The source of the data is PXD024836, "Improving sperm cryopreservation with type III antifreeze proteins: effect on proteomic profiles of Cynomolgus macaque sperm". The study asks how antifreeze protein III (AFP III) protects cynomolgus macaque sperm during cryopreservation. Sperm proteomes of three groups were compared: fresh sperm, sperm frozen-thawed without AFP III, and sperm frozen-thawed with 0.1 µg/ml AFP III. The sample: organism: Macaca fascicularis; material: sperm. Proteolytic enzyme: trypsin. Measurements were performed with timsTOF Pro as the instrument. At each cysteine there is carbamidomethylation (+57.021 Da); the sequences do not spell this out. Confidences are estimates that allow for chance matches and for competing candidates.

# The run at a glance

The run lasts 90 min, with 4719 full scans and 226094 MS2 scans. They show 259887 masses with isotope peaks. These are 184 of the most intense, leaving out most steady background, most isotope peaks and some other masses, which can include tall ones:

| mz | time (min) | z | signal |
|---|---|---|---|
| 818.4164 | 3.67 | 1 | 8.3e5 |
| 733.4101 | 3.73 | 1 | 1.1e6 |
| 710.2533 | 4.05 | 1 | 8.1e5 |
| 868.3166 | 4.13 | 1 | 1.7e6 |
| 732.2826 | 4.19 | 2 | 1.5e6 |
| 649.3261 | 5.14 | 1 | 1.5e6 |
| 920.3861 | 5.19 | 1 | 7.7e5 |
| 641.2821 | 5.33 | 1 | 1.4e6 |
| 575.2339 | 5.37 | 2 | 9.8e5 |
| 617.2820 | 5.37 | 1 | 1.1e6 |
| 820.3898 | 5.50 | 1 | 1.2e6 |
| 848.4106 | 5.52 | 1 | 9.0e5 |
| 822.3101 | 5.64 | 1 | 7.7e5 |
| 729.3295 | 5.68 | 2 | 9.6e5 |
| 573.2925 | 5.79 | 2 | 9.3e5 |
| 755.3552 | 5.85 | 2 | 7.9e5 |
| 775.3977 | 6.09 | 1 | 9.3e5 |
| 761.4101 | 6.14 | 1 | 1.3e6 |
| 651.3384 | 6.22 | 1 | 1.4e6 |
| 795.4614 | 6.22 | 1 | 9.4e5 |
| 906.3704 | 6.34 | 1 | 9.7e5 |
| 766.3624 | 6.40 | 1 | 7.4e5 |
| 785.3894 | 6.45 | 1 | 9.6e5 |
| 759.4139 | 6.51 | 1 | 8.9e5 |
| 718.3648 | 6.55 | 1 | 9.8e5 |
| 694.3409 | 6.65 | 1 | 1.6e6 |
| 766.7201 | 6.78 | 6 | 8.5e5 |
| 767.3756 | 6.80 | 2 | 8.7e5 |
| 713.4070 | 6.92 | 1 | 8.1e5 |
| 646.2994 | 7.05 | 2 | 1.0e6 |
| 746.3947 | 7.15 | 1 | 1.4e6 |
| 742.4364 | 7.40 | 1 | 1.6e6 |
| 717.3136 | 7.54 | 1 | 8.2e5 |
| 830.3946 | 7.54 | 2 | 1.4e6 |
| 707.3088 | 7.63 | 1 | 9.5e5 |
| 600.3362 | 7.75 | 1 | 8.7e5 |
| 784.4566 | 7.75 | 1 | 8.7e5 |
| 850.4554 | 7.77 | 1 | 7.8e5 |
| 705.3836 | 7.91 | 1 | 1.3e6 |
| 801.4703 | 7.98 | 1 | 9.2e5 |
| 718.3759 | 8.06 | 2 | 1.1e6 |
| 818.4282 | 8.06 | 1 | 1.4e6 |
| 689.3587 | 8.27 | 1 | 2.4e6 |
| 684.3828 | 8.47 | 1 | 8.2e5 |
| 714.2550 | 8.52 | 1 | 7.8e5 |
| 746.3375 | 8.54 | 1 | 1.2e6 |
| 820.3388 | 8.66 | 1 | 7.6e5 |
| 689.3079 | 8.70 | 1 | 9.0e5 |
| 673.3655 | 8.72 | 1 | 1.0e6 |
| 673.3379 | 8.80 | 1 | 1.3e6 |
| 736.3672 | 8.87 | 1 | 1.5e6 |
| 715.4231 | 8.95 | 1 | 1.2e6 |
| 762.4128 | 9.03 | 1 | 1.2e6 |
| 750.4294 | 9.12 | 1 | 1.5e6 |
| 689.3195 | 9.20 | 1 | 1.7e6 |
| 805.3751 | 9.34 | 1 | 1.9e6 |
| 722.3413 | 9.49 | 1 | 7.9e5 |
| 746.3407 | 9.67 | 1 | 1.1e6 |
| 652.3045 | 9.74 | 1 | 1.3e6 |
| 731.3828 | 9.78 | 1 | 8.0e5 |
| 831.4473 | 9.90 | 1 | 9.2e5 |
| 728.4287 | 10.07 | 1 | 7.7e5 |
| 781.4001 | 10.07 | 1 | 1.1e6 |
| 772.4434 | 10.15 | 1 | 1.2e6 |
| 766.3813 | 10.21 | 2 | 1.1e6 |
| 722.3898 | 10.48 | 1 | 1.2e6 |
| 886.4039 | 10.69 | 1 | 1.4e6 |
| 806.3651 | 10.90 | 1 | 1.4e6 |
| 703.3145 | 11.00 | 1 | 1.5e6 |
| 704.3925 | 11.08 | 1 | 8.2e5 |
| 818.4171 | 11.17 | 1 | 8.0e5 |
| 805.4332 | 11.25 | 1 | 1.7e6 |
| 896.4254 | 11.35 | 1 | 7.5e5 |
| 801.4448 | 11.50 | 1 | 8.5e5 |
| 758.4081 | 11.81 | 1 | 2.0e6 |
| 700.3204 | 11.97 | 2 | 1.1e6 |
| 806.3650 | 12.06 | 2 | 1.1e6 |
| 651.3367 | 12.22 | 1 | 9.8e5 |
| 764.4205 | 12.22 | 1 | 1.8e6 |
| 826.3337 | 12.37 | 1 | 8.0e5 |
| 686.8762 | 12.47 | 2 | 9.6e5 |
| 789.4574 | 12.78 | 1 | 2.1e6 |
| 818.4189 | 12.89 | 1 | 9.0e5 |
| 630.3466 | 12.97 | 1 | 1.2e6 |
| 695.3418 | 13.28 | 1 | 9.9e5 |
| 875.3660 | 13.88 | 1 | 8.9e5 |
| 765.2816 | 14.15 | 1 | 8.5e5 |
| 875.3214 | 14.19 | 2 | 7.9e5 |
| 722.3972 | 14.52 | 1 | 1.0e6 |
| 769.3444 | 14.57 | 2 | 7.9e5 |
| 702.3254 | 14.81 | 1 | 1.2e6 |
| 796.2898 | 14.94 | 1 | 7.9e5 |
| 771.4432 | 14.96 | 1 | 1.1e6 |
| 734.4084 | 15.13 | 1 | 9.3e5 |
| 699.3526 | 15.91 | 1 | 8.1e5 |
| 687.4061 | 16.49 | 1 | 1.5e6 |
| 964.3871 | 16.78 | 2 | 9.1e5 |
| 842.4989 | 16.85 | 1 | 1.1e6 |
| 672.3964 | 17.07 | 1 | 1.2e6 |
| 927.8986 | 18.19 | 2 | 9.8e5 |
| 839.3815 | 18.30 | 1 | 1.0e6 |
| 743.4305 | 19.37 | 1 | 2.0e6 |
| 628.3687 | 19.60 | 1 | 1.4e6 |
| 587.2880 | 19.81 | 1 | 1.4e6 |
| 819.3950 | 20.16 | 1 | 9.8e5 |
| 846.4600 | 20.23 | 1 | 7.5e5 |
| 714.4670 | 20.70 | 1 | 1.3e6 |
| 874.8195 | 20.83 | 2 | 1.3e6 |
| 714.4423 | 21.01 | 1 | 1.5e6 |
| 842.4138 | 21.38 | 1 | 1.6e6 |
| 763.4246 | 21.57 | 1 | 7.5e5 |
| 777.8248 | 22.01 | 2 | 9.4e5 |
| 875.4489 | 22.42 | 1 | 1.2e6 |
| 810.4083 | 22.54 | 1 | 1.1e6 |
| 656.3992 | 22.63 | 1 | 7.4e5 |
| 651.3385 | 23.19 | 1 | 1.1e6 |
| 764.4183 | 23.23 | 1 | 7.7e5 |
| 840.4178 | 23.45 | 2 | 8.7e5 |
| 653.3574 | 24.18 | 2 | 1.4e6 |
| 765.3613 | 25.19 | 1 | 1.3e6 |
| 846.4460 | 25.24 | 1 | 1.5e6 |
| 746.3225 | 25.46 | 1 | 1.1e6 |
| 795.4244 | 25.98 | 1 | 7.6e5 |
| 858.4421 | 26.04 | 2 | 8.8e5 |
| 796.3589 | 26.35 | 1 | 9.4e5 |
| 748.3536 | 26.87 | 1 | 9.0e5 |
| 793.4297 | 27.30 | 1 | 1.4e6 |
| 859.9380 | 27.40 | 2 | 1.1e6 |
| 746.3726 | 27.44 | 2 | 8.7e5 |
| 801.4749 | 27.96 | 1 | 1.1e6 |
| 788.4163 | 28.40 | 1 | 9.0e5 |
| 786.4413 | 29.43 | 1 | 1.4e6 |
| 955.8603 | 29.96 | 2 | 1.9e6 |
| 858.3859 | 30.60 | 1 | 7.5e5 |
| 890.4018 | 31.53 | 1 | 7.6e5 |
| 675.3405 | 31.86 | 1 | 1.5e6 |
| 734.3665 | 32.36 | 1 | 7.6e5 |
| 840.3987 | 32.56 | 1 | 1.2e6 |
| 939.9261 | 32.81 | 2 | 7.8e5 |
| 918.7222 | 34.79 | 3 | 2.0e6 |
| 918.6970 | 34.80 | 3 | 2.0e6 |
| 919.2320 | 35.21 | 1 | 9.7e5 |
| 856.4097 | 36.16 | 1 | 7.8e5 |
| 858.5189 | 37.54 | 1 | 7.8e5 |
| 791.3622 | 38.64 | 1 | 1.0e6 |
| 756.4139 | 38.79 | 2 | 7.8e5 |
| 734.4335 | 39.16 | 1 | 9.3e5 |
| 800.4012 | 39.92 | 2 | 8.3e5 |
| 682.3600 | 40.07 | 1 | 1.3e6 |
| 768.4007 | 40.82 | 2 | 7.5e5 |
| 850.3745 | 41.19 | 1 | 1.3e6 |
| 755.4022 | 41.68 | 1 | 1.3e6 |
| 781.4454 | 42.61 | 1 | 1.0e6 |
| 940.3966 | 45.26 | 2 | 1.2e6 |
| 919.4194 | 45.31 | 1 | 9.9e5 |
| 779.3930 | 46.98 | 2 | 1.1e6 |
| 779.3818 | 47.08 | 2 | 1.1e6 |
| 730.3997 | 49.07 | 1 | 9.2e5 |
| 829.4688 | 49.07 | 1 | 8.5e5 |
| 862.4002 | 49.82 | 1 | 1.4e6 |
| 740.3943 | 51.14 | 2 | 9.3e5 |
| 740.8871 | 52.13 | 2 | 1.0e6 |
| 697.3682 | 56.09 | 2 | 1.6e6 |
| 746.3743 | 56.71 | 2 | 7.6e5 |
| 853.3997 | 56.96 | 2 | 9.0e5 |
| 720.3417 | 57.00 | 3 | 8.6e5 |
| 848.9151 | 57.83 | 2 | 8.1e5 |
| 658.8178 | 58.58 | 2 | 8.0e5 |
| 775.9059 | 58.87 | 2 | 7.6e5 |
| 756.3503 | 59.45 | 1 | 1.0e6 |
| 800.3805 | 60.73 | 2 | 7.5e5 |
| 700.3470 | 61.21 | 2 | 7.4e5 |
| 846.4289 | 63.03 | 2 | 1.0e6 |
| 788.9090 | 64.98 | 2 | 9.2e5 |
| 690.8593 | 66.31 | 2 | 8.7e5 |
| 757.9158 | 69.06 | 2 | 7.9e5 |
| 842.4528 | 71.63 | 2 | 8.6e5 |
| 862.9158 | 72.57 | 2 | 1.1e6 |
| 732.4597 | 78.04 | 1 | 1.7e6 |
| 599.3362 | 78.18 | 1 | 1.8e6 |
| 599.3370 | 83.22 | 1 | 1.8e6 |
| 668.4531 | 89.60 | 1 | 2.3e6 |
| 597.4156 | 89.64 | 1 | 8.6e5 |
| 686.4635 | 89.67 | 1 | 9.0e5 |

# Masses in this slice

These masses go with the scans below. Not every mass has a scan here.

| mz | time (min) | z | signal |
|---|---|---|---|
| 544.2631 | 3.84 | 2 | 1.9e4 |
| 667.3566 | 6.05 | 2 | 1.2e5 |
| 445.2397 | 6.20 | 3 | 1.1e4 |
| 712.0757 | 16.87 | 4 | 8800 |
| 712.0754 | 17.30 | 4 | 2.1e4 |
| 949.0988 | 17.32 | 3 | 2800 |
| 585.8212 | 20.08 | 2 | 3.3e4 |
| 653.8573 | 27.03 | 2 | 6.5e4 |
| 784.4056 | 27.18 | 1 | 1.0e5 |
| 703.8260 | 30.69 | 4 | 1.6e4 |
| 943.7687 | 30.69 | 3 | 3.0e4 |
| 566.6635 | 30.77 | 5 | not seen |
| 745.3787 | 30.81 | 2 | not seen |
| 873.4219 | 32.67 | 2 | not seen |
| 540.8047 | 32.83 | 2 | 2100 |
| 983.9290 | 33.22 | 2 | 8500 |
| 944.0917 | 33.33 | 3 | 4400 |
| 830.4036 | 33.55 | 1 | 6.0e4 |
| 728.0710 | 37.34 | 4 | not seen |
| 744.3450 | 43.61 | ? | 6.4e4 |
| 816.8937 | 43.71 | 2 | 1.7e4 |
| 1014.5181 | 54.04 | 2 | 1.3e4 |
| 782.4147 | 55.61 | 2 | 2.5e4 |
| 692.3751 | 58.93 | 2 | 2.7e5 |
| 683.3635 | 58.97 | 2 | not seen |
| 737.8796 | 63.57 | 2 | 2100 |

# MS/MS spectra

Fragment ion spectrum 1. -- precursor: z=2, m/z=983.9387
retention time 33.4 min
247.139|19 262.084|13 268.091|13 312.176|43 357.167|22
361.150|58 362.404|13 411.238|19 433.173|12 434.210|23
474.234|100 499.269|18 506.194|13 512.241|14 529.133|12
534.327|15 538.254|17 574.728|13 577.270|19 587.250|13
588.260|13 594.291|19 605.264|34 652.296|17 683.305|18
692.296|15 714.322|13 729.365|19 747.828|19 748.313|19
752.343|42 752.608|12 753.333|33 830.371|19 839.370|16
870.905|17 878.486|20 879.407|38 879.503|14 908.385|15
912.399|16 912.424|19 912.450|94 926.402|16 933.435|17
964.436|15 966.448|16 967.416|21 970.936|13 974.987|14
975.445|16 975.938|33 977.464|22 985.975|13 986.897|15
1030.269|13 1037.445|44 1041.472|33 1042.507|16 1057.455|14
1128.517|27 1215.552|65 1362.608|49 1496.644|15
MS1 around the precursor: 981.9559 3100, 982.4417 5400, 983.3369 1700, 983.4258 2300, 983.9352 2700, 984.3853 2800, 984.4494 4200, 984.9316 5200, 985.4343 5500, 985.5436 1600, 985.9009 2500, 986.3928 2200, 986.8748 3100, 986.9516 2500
Labelled peaks: 312.176 (y2 +HR), 411.238 (y3 +V), 912.450 (y8), 1041.472 (y9 +E), 1128.517 (y10 +S), 1215.552 (y11 +S), 1362.608 (y12 +F), 933.435 (y16 2+), 262.084 (b2 +TC), 361.150 (b3 +V), 474.234 (b4 +L), 605.264 (b5 +M), 752.343 (b6 +F), 839.370 (b7 +S), 926.402 (b8 +S), 512.241 (y9-H2O 2+), 908.385 (b8-H2O), 1037.445 (b9-H2O), 975.445 (precursor-NH3 2+), 975.938 (precursor-NH3 2+ 13C)
ID: TCVLMFSSEPSTSEVHR - very strong

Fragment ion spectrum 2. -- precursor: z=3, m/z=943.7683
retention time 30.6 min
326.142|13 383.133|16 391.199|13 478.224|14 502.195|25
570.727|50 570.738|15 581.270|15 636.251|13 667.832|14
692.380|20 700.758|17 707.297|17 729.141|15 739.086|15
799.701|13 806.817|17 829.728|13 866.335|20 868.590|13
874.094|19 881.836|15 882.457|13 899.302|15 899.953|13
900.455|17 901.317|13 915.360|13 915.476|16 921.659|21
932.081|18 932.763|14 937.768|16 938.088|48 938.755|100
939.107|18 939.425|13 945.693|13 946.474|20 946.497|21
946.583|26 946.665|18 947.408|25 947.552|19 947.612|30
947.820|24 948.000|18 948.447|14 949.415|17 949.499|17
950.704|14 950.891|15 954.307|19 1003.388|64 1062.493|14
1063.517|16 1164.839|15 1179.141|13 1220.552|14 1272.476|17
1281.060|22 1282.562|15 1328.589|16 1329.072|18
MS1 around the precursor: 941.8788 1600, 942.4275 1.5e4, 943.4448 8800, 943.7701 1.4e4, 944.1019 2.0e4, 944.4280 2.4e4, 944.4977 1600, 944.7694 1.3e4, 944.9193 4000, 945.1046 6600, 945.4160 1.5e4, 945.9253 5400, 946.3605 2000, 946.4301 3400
Labelled peaks: 391.199 (y3 +TDR), 478.224 (y4 +S), 866.335 (y7 +CNN), 1003.388 (y8 +H), 502.195 (y8 2+), 570.738 (y9 2+ +H), 700.758 (y11 2+ +ME), 1062.493 (b18 2+), 937.768 (precursor-H2O 3+), 938.088 (precursor-NH3 3+)
ID: IRPISSIGQVQSYMEHHCNNSTDR - strong

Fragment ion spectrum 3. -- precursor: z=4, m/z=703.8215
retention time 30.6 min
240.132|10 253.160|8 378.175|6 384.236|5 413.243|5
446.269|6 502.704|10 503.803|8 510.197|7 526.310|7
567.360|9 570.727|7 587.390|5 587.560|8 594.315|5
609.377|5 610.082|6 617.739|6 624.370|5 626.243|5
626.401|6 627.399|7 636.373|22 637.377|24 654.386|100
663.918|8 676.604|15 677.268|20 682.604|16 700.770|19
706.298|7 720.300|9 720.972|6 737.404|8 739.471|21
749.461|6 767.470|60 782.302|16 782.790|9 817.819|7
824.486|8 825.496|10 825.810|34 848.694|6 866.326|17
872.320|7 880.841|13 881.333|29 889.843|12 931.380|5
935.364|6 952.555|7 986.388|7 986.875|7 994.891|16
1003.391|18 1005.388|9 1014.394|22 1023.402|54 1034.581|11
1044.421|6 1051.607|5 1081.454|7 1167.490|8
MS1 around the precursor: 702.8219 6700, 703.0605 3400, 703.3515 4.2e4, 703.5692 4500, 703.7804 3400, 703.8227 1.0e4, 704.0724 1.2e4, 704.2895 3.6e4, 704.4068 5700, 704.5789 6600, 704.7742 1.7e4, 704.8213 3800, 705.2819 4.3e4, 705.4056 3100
Compared with scan 2, this peptide measures about 17.03 Da lighter. Recurring here: scan 2's y7, y8, y9 2+ and y11 2+.
Labelled peaks: 706.298 (y6), 866.326 (y7 +C), 1003.391 (y8 +H), 570.727 (y9 2+ +H), 700.770 (y11 2+ +ME), 782.302 (y12 2+ +Y), 825.810 (y13 2+ +S), 881.333 (y14 2+ +Q[Ammonia-loss]), 994.891 (y16 2+ +QV), 1023.402 (y17 2+ +G), 682.604 (y17 3+), 720.300 (y18 3+ +I), 567.360 (b5), 654.386 (b6 +S), 767.470 (b7 +I), 384.236 (b7 2+), 824.486 (b8 +G), 952.555 (b9 +Q), 1051.607 (b10 +V), 526.310 (b10 2+), 626.243 (y10-H2O 2+), 872.320 (y14-H2O 2+), 986.388 (y16-NH3 2+), 1014.394 (y17-H2O 2+), 253.160 (b2-NH3), 636.373 (b6-H2O), 749.461 (b7-H2O), 1034.581 (b10-NH3), 739.471 (a7)
ID: IRPISSIGQVQ[Ammonia-loss]SYMEHHCNNSTDR - moderate

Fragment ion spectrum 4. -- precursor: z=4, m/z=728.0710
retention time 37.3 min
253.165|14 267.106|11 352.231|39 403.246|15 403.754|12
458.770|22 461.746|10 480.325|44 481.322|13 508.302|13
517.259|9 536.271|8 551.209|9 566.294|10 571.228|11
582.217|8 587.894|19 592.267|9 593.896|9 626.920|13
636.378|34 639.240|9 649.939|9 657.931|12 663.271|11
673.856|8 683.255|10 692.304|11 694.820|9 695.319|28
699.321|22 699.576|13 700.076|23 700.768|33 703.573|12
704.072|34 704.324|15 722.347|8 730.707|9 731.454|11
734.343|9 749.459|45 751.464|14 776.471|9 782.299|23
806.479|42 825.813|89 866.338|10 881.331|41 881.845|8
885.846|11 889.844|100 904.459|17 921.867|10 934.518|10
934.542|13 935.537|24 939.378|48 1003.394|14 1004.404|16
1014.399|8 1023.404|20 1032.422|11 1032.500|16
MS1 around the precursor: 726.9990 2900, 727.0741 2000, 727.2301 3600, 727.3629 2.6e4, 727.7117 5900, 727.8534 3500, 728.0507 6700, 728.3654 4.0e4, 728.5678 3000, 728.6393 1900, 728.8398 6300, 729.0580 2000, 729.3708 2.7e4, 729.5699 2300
Against scan 2, this peptide measures about 79.97 Da heavier. Recurring here: scan 2's y7, y8 and y11 2+.
Labelled peaks: 592.267 (y5), 866.338 (y7 +CN), 1003.394 (y8 +H), 700.768 (y11 2+ +MEH), 782.299 (y12 2+ +Y), 825.813 (y13 2+ +S), 889.844 (y14 2+ +Q), 939.378 (y15 2+ +V), 480.325 (b4), 904.459 (b8), 566.294 (b10 2+ +QV), 881.331 (y14-NH3 2+), 1023.404 (y17-NH3 2+), 253.165 (b2-NH3), 636.378 (b6-H3PO4), 749.459 (b7-H3PO4), 806.479 (b8-H3PO4), 934.542 (b9-H3PO4), 703.573 (precursor-H3PO4 4+), 267.106 (int EH), 1004.404 (y8 13C)
ID: IRPIS[Phospho]SIGQVQSYMEHHCNNSTDR - weak; alternatively IRPISS[Phospho]IGQVQSYMEHHCNNSTDR - weak

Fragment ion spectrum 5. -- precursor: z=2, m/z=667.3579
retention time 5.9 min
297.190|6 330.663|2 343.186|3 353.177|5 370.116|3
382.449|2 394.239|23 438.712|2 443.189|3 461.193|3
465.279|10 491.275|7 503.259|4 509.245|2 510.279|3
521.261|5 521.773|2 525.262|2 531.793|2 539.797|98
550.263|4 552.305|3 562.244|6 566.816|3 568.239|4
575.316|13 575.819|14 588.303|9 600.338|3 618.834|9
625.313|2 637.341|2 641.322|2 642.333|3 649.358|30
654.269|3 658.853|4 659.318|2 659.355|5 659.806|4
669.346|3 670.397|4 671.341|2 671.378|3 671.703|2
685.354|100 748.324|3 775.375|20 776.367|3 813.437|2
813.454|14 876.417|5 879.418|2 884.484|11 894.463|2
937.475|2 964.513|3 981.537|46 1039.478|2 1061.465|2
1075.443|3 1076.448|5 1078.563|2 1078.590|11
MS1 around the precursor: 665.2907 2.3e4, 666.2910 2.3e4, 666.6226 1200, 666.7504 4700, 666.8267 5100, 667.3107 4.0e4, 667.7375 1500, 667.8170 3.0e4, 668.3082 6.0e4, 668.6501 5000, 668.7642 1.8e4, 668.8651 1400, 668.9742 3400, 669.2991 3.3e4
Labelled peaks: 588.303 (y5), 685.354 (y6 +P), 343.186 (y6 2+), 813.454 (y7 +K), 884.484 (y8 +A), 981.537 (y9 +P), 491.275 (y9 2+), 1078.590 (y10 +P), 539.797 (y10 2+), 575.316 (y11 2+ +A), 618.834 (y12 2+ +S), 353.177 (b4), 521.261 (b6 +PA), 649.358 (b7 +K), 964.513 (y9-NH3), 503.259 (b6-H2O), 297.190 (int PAK), 394.239 (int PPAK), 575.819 (y11 2+ 13C)
ID: PSAPPAKPPSTQR - very strong

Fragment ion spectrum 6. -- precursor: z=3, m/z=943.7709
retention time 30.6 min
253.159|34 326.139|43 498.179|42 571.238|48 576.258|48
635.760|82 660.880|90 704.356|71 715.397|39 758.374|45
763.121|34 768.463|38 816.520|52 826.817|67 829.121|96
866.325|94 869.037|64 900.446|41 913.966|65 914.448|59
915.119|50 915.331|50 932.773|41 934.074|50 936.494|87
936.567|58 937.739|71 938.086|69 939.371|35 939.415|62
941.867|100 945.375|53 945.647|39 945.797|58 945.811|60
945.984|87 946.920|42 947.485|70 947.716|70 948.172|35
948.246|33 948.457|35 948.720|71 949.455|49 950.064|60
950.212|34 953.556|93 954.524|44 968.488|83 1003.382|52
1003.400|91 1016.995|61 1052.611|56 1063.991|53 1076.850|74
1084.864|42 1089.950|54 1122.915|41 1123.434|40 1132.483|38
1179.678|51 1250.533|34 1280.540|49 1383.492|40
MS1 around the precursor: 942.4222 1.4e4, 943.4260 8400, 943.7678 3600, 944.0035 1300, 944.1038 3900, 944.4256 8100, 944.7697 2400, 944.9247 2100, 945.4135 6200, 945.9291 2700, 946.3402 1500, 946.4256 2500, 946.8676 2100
Labelled peaks: 866.325 (y7), 1003.400 (y8 +H), 939.371 (y15 2+), 1179.678 (b11), 715.397 (b13 2+ +SY), 913.966 (b16 2+ +MEH), 1123.434 (y9-NH3), 1383.492 (y11-NH3), 938.086 (precursor-NH3 3+)
ID: IRPISSIGQVQSYMEHHCNNSTDR - weak

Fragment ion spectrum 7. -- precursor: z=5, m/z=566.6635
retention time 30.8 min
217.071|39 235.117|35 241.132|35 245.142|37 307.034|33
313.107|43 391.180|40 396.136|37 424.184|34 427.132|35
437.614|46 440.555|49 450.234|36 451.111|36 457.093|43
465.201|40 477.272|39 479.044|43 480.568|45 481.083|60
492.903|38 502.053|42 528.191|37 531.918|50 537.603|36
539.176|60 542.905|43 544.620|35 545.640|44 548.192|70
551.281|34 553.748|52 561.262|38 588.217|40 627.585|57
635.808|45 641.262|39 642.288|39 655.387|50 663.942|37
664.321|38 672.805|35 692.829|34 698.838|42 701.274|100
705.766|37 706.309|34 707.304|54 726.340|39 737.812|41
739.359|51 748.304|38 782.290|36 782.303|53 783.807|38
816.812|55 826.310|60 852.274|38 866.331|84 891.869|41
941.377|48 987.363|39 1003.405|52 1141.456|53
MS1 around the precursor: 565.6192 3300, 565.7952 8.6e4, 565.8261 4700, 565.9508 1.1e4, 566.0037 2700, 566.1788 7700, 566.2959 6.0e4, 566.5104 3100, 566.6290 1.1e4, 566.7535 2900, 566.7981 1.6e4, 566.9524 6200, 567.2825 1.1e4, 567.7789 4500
Labelled peaks: 706.309 (y6), 866.331 (y7 +C), 1003.405 (y8 +H), 782.303 (y12 2+), 816.812 (y13-H2O 2+)
ID: IRPISSIGQVQSYMEHHCNNSTDR - weak

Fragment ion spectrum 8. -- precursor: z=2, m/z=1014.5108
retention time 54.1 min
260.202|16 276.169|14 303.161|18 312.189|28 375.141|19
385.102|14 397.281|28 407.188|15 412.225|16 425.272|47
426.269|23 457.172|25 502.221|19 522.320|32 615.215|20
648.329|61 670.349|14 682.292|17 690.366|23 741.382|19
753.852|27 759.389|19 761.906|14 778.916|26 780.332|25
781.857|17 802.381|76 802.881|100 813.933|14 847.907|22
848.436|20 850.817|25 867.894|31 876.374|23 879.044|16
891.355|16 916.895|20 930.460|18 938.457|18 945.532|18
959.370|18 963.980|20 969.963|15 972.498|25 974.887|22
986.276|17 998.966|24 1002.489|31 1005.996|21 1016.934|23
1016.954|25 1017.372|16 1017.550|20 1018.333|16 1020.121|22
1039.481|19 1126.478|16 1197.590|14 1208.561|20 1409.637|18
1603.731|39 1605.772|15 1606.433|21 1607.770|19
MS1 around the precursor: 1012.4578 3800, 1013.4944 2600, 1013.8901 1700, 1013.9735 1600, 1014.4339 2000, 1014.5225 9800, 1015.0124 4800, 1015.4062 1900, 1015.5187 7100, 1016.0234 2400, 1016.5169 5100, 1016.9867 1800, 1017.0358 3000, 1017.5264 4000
Labelled peaks: 260.202 (y2 +IK), 1197.590 (y10), 1409.637 (y12 +PD), 753.852 (y13 2+ +P), 1603.731 (y14 +P), 802.381 (y14 2+), 963.980 (y17 2+ +PLL), 312.189 (b3 +TPL), 425.272 (b4 +L), 522.320 (b5 +P), 1005.996 (precursor-NH3 2+), 802.881 (y14 2+ 13C)
ID: TPLLPPPDYPQTMTSEIK - strong

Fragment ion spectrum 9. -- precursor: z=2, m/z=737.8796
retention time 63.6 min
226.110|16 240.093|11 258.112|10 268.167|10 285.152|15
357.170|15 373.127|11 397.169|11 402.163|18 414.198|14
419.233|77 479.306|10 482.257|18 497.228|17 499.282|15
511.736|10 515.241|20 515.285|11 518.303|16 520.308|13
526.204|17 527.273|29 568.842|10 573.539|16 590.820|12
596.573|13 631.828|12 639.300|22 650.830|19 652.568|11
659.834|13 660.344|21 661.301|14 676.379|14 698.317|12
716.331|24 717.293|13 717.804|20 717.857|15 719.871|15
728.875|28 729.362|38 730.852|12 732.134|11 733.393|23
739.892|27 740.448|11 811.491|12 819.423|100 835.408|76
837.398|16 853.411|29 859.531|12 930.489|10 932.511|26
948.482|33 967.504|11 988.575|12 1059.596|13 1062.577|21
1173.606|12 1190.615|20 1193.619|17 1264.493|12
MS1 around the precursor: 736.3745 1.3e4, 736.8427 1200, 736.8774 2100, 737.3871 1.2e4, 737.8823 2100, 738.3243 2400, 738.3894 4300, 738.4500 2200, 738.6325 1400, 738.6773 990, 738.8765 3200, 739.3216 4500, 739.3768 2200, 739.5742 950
Labelled peaks: 835.408 (y7), 948.482 (y8 +L), 1190.615 (y10 +EL), 659.834 (y11 2+ +Q), 285.152 (b3 +GVQ), 414.198 (b4 +E), 527.273 (b5 +L), 930.489 (y8-H2O), 1173.606 (y10-NH3), 650.830 (y11-H2O 2+), 397.169 (b4-NH3), 499.282 (a5), 728.875 (precursor-H2O 2+), 729.362 (precursor-NH3 2+), 357.170 (int VQE)
ID: GVQELLCQFGT[Dehydrated]LK - very weak

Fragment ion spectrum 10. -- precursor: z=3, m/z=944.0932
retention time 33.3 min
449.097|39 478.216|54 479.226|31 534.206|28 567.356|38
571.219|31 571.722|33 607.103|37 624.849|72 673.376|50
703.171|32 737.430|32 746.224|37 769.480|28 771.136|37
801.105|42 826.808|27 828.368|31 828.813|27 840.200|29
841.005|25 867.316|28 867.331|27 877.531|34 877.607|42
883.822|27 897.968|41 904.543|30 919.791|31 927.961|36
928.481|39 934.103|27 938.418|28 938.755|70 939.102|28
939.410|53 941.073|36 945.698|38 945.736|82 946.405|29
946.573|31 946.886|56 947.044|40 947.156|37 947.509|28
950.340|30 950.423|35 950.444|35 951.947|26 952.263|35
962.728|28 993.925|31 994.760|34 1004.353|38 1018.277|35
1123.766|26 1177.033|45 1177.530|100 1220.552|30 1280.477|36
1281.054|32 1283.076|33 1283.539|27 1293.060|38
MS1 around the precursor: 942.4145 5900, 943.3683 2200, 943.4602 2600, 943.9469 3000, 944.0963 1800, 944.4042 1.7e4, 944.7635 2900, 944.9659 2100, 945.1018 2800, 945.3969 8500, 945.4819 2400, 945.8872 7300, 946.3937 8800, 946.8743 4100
Labelled peaks: 478.216 (y4), 867.331 (y7 +CNN[Deamidated]), 571.219 (y9 2+ +HH), 1281.054 (y22 2+), 567.356 (b5), 1177.033 (b20 2+), 1220.552 (b21 2+ +S), 624.849 (b12-H2O 2+), 938.418 (precursor-NH3 3+), 571.722 (y9 2+ 13C), 938.755 (precursor-NH3 3+ 13C), 1177.530 (b20 2+ 13C)
ID: IRPISSIGQVQSYMEHHCNN[Deamidated]STDR - weak

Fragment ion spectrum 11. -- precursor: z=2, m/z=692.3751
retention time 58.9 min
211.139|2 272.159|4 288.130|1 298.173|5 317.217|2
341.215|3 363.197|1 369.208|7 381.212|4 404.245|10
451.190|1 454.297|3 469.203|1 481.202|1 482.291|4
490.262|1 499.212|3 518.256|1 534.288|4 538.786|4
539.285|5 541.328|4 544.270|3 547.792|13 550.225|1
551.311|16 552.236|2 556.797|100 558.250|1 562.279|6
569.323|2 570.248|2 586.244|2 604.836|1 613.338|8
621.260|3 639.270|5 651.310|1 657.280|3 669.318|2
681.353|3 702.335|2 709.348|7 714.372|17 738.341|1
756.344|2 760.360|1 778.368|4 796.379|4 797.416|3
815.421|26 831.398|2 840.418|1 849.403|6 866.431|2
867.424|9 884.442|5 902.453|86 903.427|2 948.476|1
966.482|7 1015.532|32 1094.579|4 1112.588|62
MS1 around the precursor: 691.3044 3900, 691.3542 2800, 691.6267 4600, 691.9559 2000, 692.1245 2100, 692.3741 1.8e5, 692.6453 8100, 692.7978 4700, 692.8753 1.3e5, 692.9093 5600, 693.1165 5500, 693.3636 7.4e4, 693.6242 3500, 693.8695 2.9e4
Labelled peaks: 317.217 (y3 +AVK), 404.245 (y4 +S), 551.311 (y5 +F), 714.372 (y6 +Y), 815.421 (y7 +T), 902.453 (y8 +S), 1015.532 (y9 +L), 1112.588 (y10 +P), 556.797 (y10 2+), 613.338 (y11 2+ +L), 272.159 (b3 +TGL), 369.208 (b4 +P), 482.291 (b5 +L), 569.323 (b6 +S), 534.288 (y5-NH3), 797.416 (y7-H2O), 884.442 (y8-H2O), 1094.579 (y10-H2O), 547.792 (y10-H2O 2+), 341.215 (a4), 454.297 (a5), 541.328 (a6), 298.173 (int PLS), 469.203 (int YFSA), 499.212 (int STYF), 562.279 (int PLSTY), 709.348 (int PLSTYF)
ID: TGLPLSTYFSAVK - very strong

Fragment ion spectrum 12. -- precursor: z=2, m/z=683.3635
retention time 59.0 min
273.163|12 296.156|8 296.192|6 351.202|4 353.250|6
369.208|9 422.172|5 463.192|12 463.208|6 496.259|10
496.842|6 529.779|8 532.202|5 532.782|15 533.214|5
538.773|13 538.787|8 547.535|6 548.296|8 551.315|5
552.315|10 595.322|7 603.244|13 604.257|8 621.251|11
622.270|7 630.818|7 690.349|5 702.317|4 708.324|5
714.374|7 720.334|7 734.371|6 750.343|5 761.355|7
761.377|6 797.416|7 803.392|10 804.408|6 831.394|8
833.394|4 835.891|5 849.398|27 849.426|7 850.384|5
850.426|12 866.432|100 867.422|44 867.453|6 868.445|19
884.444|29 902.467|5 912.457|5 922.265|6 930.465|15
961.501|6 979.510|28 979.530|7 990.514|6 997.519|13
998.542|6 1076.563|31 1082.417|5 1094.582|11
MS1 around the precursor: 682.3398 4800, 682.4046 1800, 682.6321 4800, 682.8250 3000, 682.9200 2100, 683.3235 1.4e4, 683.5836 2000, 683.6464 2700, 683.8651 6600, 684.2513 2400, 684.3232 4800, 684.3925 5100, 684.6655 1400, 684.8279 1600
Against scan 11, this peptide measures about 18.02 Da lighter. Recurring here: scan 11's b4, y5 and y6. Shifted by that mass: that scan's y7 to 797.416, y8 to 884.444, y9 to 997.519, y10 to 1094.582.
Labelled peaks: 551.315 (y5), 714.374 (y6 +Y), 797.416 (y7 +T[Dehydrated]), 884.444 (y8 +S), 997.519 (y9 +L), 1094.582 (y10 +P), 369.208 (b4), 866.432 (y8-H2O), 867.422 (y8-NH3), 979.530 (y9-H2O), 1076.563 (y10-H2O), 538.787 (y10-H2O 2+), 595.322 (y11-H2O 2+), 351.202 (b4-H2O)
ID: TGLPLST[Dehydrated]YFSAVK - moderate; alternatively TGLPLS[Dehydrated]TYFSAVK - very weak

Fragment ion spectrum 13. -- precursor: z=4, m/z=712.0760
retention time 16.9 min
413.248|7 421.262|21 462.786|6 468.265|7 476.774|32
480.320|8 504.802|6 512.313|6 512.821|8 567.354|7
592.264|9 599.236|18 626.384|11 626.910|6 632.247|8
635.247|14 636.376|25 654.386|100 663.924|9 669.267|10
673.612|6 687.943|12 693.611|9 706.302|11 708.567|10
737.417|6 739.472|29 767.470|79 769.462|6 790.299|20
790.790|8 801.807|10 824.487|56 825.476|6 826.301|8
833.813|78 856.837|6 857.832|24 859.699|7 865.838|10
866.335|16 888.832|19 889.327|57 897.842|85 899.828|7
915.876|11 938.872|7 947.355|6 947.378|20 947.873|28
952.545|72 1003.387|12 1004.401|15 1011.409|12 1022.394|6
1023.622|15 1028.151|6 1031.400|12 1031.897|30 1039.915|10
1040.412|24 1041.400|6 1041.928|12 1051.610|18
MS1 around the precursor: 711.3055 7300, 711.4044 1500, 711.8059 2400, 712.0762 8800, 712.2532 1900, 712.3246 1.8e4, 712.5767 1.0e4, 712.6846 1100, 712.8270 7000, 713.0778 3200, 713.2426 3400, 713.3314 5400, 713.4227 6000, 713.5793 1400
Labelled peaks: 592.264 (y5), 706.302 (y6 +N), 866.335 (y7 +C), 1003.387 (y8 +H), 635.247 (y10 2+ +EH), 790.299 (y12 2+ +YM[Oxidation]), 833.813 (y13 2+ +S), 897.842 (y14 2+ +Q), 947.378 (y15 2+ +V), 1011.409 (y16 2+ +Q), 1039.915 (y17 2+ +G), 693.611 (y17 3+), 480.320 (b4), 567.354 (b5 +S), 654.386 (b6 +S), 767.470 (b7 +I), 824.487 (b8 +G), 952.545 (b9 +Q), 476.774 (b9 2+), 1051.610 (b10 +V), 865.838 (y14-CH4SO 2+), 888.832 (y14-H2O 2+), 889.327 (y14-NH3 2+), 938.872 (y15-NH3 2+), 1031.400 (y17-NH3 2+), 636.376 (b6-H2O), 468.265 (b9-NH3 2+), 739.472 (a7), 1023.622 (a10), 947.873 (y15 2+ 13C), 1040.412 (y17 2+ 13C)
ID: IRPISSIGQVQSYM[Oxidation]EHHCNNSTDR - very strong

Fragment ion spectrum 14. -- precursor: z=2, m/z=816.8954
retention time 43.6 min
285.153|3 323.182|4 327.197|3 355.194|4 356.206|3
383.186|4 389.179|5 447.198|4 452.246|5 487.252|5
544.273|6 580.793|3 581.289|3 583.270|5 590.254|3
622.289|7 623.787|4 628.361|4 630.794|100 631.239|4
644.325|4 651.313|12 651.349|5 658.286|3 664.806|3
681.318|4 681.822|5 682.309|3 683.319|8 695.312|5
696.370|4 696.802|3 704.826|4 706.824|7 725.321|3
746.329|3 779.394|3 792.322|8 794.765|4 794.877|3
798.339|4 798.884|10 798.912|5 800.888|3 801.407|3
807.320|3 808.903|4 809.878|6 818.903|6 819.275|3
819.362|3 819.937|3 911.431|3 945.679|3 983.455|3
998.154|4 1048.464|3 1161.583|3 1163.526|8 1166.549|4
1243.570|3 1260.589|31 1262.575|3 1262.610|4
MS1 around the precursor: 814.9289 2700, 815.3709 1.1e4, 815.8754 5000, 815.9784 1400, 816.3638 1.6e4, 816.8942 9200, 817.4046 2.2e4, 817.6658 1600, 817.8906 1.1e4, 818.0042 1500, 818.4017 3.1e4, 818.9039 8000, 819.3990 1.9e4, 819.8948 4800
Labelled peaks: 651.313 (y5), 1163.526 (y10), 1260.589 (y11 +P), 630.794 (y11 2+), 681.318 (y12 2+ +T), 389.179 (y3-H2O), 1048.464 (y9-H2O), 355.194 (b4-H2O), 452.246 (b5-H2O), 383.186 (int STPP), 681.822 (y12 2+ 13C)
ID: ALSTPPNTAELMEMK - strong

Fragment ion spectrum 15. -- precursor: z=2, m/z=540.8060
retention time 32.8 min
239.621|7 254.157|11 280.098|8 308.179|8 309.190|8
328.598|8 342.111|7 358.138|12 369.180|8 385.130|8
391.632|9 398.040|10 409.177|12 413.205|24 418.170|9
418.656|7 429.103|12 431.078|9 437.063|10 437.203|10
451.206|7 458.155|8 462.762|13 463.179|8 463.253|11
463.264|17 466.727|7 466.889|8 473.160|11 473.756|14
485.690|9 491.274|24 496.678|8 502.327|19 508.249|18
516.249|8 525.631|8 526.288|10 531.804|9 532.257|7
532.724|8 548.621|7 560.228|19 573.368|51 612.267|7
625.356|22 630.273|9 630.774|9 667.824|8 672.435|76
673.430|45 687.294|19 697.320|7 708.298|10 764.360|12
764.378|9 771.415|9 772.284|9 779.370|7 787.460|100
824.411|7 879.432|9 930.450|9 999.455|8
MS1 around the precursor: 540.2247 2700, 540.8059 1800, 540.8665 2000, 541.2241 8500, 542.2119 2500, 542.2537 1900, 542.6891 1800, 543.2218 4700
Labelled peaks: 502.327 (y4), 573.368 (y5 +A), 672.435 (y6 +V), 787.460 (y7 +D), 462.762 (y8 2+ +H), 491.274 (y9 2+ +G), 409.177 (b4), 508.249 (b5 +V), 531.804 (precursor-H2O 2+)
ID: VGHDVATLLR - very strong

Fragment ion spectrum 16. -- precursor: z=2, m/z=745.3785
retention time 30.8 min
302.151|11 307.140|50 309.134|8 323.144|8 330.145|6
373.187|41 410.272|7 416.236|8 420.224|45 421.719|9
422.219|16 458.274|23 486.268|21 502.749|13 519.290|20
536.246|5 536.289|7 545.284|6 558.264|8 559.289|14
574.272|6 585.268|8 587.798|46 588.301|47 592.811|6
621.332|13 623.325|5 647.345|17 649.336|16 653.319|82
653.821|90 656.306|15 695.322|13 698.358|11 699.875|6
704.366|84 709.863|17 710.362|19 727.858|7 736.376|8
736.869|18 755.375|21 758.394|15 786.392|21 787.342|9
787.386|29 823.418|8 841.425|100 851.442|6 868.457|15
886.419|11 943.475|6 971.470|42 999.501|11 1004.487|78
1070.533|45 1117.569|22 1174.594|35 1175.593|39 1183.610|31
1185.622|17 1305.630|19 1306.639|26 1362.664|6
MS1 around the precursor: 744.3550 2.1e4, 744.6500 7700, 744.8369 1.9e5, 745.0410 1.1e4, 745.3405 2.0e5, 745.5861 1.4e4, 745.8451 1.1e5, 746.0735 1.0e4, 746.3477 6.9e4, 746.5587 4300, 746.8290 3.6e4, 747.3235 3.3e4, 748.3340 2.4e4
Labelled peaks: 307.140 (y2 +CK), 420.224 (y3 +L), 519.290 (y4 +V), 647.345 (y5 +Q), 704.366 (y6 +G), 841.425 (y7 +H), 1004.487 (y8 +Y), 502.749 (y8 2+), 1117.569 (y9 +L), 559.289 (y9 2+), 1174.594 (y10 +G), 587.798 (y10 2+), 1305.630 (y11 +M), 653.319 (y11 2+), 709.863 (y12 2+ +L), 373.187 (b4), 486.268 (b5 +L), 649.336 (b6 +Y), 786.392 (b7 +H), 971.470 (b9 +GQ), 1070.533 (b10 +V), 1183.610 (b11 +L), 458.274 (a5), 621.332 (a6), 758.394 (a7), 943.475 (a9), 736.376 (precursor-H2O 2+), 736.869 (precursor-NH3 2+), 302.151 (int LMG), 323.144 (int HGQ), 588.301 (y10 2+ 13C), 653.821 (y11 2+ 13C), 710.362 (y12 2+ 13C), 1175.593 (y10 13C), 1306.639 (y11 13C)
ID: ALMGLYHGQVLCK - very strong

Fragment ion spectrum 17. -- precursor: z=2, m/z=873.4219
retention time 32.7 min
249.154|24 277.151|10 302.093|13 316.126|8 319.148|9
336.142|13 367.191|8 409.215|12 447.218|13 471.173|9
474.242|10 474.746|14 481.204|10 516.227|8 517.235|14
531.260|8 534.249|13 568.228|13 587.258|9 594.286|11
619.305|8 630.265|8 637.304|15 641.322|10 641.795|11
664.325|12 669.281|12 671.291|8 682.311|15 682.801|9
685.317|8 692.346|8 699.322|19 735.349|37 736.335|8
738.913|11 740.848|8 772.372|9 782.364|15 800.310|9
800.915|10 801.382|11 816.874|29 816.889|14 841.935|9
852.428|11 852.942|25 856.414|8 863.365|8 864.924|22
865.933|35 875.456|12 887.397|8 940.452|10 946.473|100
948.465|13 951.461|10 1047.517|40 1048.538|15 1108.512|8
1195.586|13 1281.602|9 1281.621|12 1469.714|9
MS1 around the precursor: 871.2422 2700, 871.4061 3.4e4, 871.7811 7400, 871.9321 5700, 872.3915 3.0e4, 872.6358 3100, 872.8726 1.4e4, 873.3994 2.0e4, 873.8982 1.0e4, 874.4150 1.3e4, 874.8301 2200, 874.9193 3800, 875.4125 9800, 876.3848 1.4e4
Labelled peaks: 946.473 (y8), 1047.517 (y9 +T), 1281.621 (y11 +SF), 641.322 (y11 2+), 1469.714 (y13 +ST), 735.349 (y13 2+), 816.889 (y14 2+ +Y), 277.151 (b2 +IY), 699.322 (b6), 447.218 (b4-H2O), 534.249 (b5-H2O), 782.364 (b7-H2O), 740.848 (b13-H2O 2+), 249.154 (a2), 864.924 (precursor-NH3 2+), 409.215 (int HAVT)
ID: IYSTSFTPMYHAVTK - strong

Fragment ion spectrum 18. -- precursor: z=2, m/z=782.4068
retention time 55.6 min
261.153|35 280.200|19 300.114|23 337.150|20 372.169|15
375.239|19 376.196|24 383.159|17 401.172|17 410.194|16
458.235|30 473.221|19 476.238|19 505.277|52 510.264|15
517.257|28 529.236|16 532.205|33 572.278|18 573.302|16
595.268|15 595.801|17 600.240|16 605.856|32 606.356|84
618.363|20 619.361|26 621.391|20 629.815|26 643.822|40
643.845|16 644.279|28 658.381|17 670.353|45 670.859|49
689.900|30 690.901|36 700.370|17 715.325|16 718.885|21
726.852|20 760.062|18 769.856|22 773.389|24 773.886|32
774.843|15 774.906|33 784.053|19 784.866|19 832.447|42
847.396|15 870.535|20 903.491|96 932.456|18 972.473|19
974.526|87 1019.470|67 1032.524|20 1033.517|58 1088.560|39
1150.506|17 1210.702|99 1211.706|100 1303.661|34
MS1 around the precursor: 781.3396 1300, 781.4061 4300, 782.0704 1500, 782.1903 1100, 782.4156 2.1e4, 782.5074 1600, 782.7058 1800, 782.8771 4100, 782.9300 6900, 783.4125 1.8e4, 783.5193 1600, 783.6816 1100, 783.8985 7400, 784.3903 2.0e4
Labelled peaks: 505.277 (y5), 618.363 (y6 +I), 832.447 (y8 +DV), 903.491 (y9 +A), 974.526 (y10 +A), 1088.560 (y11 +N), 1303.661 (y13 +NT), 476.238 (b4), 847.396 (b8), 643.822 (y13-NH3 2+), 700.370 (y14-NH3 2+), 458.235 (b4-H2O), 572.278 (b5-H2O), 715.325 (b7-NH3), 773.389 (precursor-H2O 2+), 773.886 (precursor-NH3 2+), 401.172 (int NTNA)
ID: FINTNAADVIMGVAK - very strong

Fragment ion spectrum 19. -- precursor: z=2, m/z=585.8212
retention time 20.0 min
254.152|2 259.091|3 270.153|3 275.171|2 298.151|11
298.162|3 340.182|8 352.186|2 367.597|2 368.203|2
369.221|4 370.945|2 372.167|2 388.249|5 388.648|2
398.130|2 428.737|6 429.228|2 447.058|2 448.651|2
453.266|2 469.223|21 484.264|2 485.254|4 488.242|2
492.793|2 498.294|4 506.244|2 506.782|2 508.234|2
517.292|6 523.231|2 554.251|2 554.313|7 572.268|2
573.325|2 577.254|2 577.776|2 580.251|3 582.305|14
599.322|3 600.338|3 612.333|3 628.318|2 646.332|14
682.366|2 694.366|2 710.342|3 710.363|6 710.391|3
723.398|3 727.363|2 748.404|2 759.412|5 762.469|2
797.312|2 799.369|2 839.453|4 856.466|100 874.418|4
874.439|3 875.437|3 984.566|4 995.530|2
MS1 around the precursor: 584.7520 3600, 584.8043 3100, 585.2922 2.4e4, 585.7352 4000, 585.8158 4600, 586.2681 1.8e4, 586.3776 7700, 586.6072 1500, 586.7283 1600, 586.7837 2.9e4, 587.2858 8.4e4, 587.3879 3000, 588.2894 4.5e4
Labelled peaks: 275.171 (y2 +QK), 388.249 (y3 +L), 517.292 (y4 +E), 646.332 (y5 +E), 759.412 (y6 +I), 856.466 (y7 +P), 428.737 (y7 2+), 984.566 (y8 +K), 492.793 (y8 2+), 628.318 (y5-H2O), 839.453 (y7-NH3), 484.264 (y8-NH3 2+), 298.151 (b2-NH3), 254.152 (b4-H2O 2+), 259.091 (int EE), 340.182 (int PIE), 469.223 (int PIEE), 485.254 (int IEEL), 582.305 (int PIEEL), 710.363 (int PIEELQ)
ID: WKPIEELQK - very strong

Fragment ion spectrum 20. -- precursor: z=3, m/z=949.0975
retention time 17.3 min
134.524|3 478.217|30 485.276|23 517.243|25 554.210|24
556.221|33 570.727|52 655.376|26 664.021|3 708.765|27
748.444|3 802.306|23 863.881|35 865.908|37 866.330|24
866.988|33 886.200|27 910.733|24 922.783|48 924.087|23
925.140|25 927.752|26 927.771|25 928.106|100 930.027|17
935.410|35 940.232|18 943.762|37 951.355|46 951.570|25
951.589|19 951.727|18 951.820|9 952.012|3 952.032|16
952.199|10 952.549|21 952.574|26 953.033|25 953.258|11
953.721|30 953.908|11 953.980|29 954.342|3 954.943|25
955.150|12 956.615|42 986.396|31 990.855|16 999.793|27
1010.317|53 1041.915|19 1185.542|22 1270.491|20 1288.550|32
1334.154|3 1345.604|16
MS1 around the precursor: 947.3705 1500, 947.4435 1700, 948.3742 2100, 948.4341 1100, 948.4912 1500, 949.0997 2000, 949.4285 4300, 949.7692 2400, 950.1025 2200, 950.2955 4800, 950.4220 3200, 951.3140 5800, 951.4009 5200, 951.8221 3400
Relative to scan 2, this peptide measures about 15.99 Da heavier. Shared peaks include that scan's y4, y7 and y9 2+. Moved by the same mass, divided by the ion's charge: that scan's y11 2+ to 708.765.
Labelled peaks: 478.217 (y4), 866.330 (y7 +CNN), 570.727 (y9 2+ +HH), 708.765 (y11 2+ +M[Oxidation]E), 1288.550 (y22 2+), 952.549 (b9), 927.771 (precursor-CH4SO 3+)
ID: IRPISSIGQVQSYM[Oxidation]EHHCNNSTDR - strong

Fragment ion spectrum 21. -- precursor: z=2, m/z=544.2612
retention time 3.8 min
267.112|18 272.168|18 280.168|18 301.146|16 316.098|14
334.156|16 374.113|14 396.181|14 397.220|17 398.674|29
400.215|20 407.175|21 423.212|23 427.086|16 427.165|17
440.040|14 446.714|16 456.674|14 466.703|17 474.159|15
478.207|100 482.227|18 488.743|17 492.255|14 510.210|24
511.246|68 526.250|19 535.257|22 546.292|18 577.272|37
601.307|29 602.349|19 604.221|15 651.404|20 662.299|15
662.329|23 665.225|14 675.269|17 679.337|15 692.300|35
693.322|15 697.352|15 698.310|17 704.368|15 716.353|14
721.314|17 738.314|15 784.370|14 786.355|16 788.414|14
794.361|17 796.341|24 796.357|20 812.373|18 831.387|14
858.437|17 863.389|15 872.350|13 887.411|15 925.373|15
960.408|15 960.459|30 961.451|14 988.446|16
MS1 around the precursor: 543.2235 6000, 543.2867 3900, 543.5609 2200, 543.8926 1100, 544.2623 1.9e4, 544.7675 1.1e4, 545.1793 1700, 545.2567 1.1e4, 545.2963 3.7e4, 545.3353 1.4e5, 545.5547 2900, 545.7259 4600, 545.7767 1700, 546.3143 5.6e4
Labelled peaks: 478.207 (y4), 577.272 (y5 +V), 692.300 (y6 +D), 488.743 (y9 2+ +VGK), 511.246 (b5), 697.352 (b7 +VS), 812.373 (b8 +D), 675.269 (y6-NH3), 679.337 (b7-H2O), 794.361 (b8-H2O), 784.370 (a8), 535.257 (precursor-H2O 2+), 301.146 (int GKD), 400.215 (int VGKD)
ID: [Glu->pyro-Glu]-EVGKDVSDEK - strong

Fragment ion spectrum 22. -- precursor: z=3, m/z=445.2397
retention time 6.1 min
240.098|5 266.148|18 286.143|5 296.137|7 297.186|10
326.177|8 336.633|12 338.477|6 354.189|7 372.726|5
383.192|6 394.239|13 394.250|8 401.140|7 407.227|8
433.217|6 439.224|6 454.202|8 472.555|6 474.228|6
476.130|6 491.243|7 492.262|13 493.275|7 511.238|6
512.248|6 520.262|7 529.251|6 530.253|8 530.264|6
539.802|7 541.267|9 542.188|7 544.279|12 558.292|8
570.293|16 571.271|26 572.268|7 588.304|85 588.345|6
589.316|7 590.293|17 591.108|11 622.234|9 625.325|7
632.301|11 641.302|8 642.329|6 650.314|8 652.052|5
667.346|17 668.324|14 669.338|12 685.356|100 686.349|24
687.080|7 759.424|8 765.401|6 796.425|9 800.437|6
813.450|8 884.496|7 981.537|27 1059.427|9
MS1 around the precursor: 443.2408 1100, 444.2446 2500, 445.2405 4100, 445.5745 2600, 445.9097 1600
Same neutral mass as scan 5, in a different charge state and at about the same time. Shared peaks include scan 5's y5, y6, y7, y9 and y10 2+.
Labelled peaks: 588.304 (y5), 685.356 (y6 +P), 813.450 (y7 +K), 407.227 (y7 2+), 981.537 (y9 +PA), 539.802 (y10 2+ +P), 474.228 (y4-NH3), 570.293 (y5-H2O), 286.143 (y5-NH3 2+), 667.346 (y6-H2O), 668.324 (y6-NH3), 796.425 (y7-NH3), 266.148 (int APP), 383.192 (int PPST), 394.239 (int PPAK), 588.345 (int PPAKPP)
ID: PSAPPAKPPSTQR - very strong

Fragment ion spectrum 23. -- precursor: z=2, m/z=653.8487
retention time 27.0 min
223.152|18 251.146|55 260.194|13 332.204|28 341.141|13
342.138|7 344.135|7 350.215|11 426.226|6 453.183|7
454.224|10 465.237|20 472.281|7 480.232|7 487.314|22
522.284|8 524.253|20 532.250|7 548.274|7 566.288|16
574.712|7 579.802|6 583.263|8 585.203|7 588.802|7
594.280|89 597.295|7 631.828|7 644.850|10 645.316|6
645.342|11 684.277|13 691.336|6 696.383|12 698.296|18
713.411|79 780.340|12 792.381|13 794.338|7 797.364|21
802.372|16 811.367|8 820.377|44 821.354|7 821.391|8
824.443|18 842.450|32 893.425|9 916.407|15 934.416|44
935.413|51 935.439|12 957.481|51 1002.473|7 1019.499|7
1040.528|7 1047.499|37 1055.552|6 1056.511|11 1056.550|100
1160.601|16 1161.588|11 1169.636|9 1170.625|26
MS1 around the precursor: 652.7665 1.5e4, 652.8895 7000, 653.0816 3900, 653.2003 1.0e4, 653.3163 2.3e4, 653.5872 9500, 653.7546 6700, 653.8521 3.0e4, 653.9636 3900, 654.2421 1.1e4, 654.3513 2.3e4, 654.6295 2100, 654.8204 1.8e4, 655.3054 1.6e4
Labelled peaks: 260.194 (y2 +IK), 487.314 (y4 +NL), 713.411 (y6 +PQ[Deamidated]), 842.450 (y7 +E), 957.481 (y8 +D), 1056.550 (y9 +V), 1169.636 (y10 +L), 251.146 (b2 +HL), 350.215 (b3 +V), 465.237 (b4 +D), 594.280 (b5 +E), 691.336 (b6 +P), 820.377 (b7 +Q[Deamidated]), 934.416 (b8 +N), 1047.499 (b9 +L), 524.253 (b9 2+), 1160.601 (b10 +I), 696.383 (y6-NH3), 824.443 (y7-H2O), 332.204 (b3-H2O), 802.372 (b7-H2O), 916.407 (b8-H2O), 223.152 (a2), 566.288 (a5), 792.381 (a7), 1019.499 (a9), 644.850 (precursor-H2O 2+), 645.342 (precursor-NH3 2+), 341.141 (int PQ[Deamidated]N), 454.224 (int PQ[Deamidated]NL), 935.413 (b8 13C)
ID: HLVDEPQ[Deamidated]NLIK - moderate; alternatively HLVDEPQN[Deamidated]LIK - very weak

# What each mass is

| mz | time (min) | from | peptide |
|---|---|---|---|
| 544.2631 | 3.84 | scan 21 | [Glu->pyro-Glu]-EVGKDVSDEK |
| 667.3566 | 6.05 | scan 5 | PSAPPAKPPSTQR |
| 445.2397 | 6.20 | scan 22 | PSAPPAKPPSTQR |
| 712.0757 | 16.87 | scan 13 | IRPISSIGQVQSYM[Oxidation]EHHCNNSTDR |
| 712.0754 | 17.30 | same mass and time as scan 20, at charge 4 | IRPISSIGQVQSYM[Oxidation]EHHCNNSTDR |
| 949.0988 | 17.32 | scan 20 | IRPISSIGQVQSYM[Oxidation]EHHCNNSTDR |
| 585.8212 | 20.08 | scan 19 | WKPIEELQK |
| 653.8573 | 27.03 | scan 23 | HLVDEPQ[Deamidated]NLIK (site uncertain) |
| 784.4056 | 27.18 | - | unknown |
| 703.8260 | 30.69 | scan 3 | IRPISSIGQVQ[Ammonia-loss]SYMEHHCNNSTDR (uncertain) |
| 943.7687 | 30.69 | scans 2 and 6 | IRPISSIGQVQSYMEHHCNNSTDR |
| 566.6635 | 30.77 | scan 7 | IRPISSIGQVQSYMEHHCNNSTDR (uncertain) |
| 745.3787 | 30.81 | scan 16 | ALMGLYHGQVLCK |
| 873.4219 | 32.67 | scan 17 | IYSTSFTPMYHAVTK |
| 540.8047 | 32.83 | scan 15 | VGHDVATLLR |
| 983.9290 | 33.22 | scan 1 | TCVLMFSSEPSTSEVHR |
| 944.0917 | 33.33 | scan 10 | IRPISSIGQVQSYMEHHCNN[Deamidated]STDR (uncertain) |
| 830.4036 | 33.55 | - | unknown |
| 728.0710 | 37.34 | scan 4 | IRPIS[Phospho]SIGQVQSYMEHHCNNSTDR (site uncertain) |
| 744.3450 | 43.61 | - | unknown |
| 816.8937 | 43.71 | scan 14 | ALSTPPNTAELMEMK |
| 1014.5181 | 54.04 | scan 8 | TPLLPPPDYPQTMTSEIK |
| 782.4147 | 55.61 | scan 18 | FINTNAADVIMGVAK |
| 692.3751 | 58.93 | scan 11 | TGLPLSTYFSAVK |
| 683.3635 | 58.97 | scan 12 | TGLPLST[Dehydrated]YFSAVK (site uncertain) |
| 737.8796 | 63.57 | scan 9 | GVQELLCQFGT[Dehydrated]LK (only a guess) |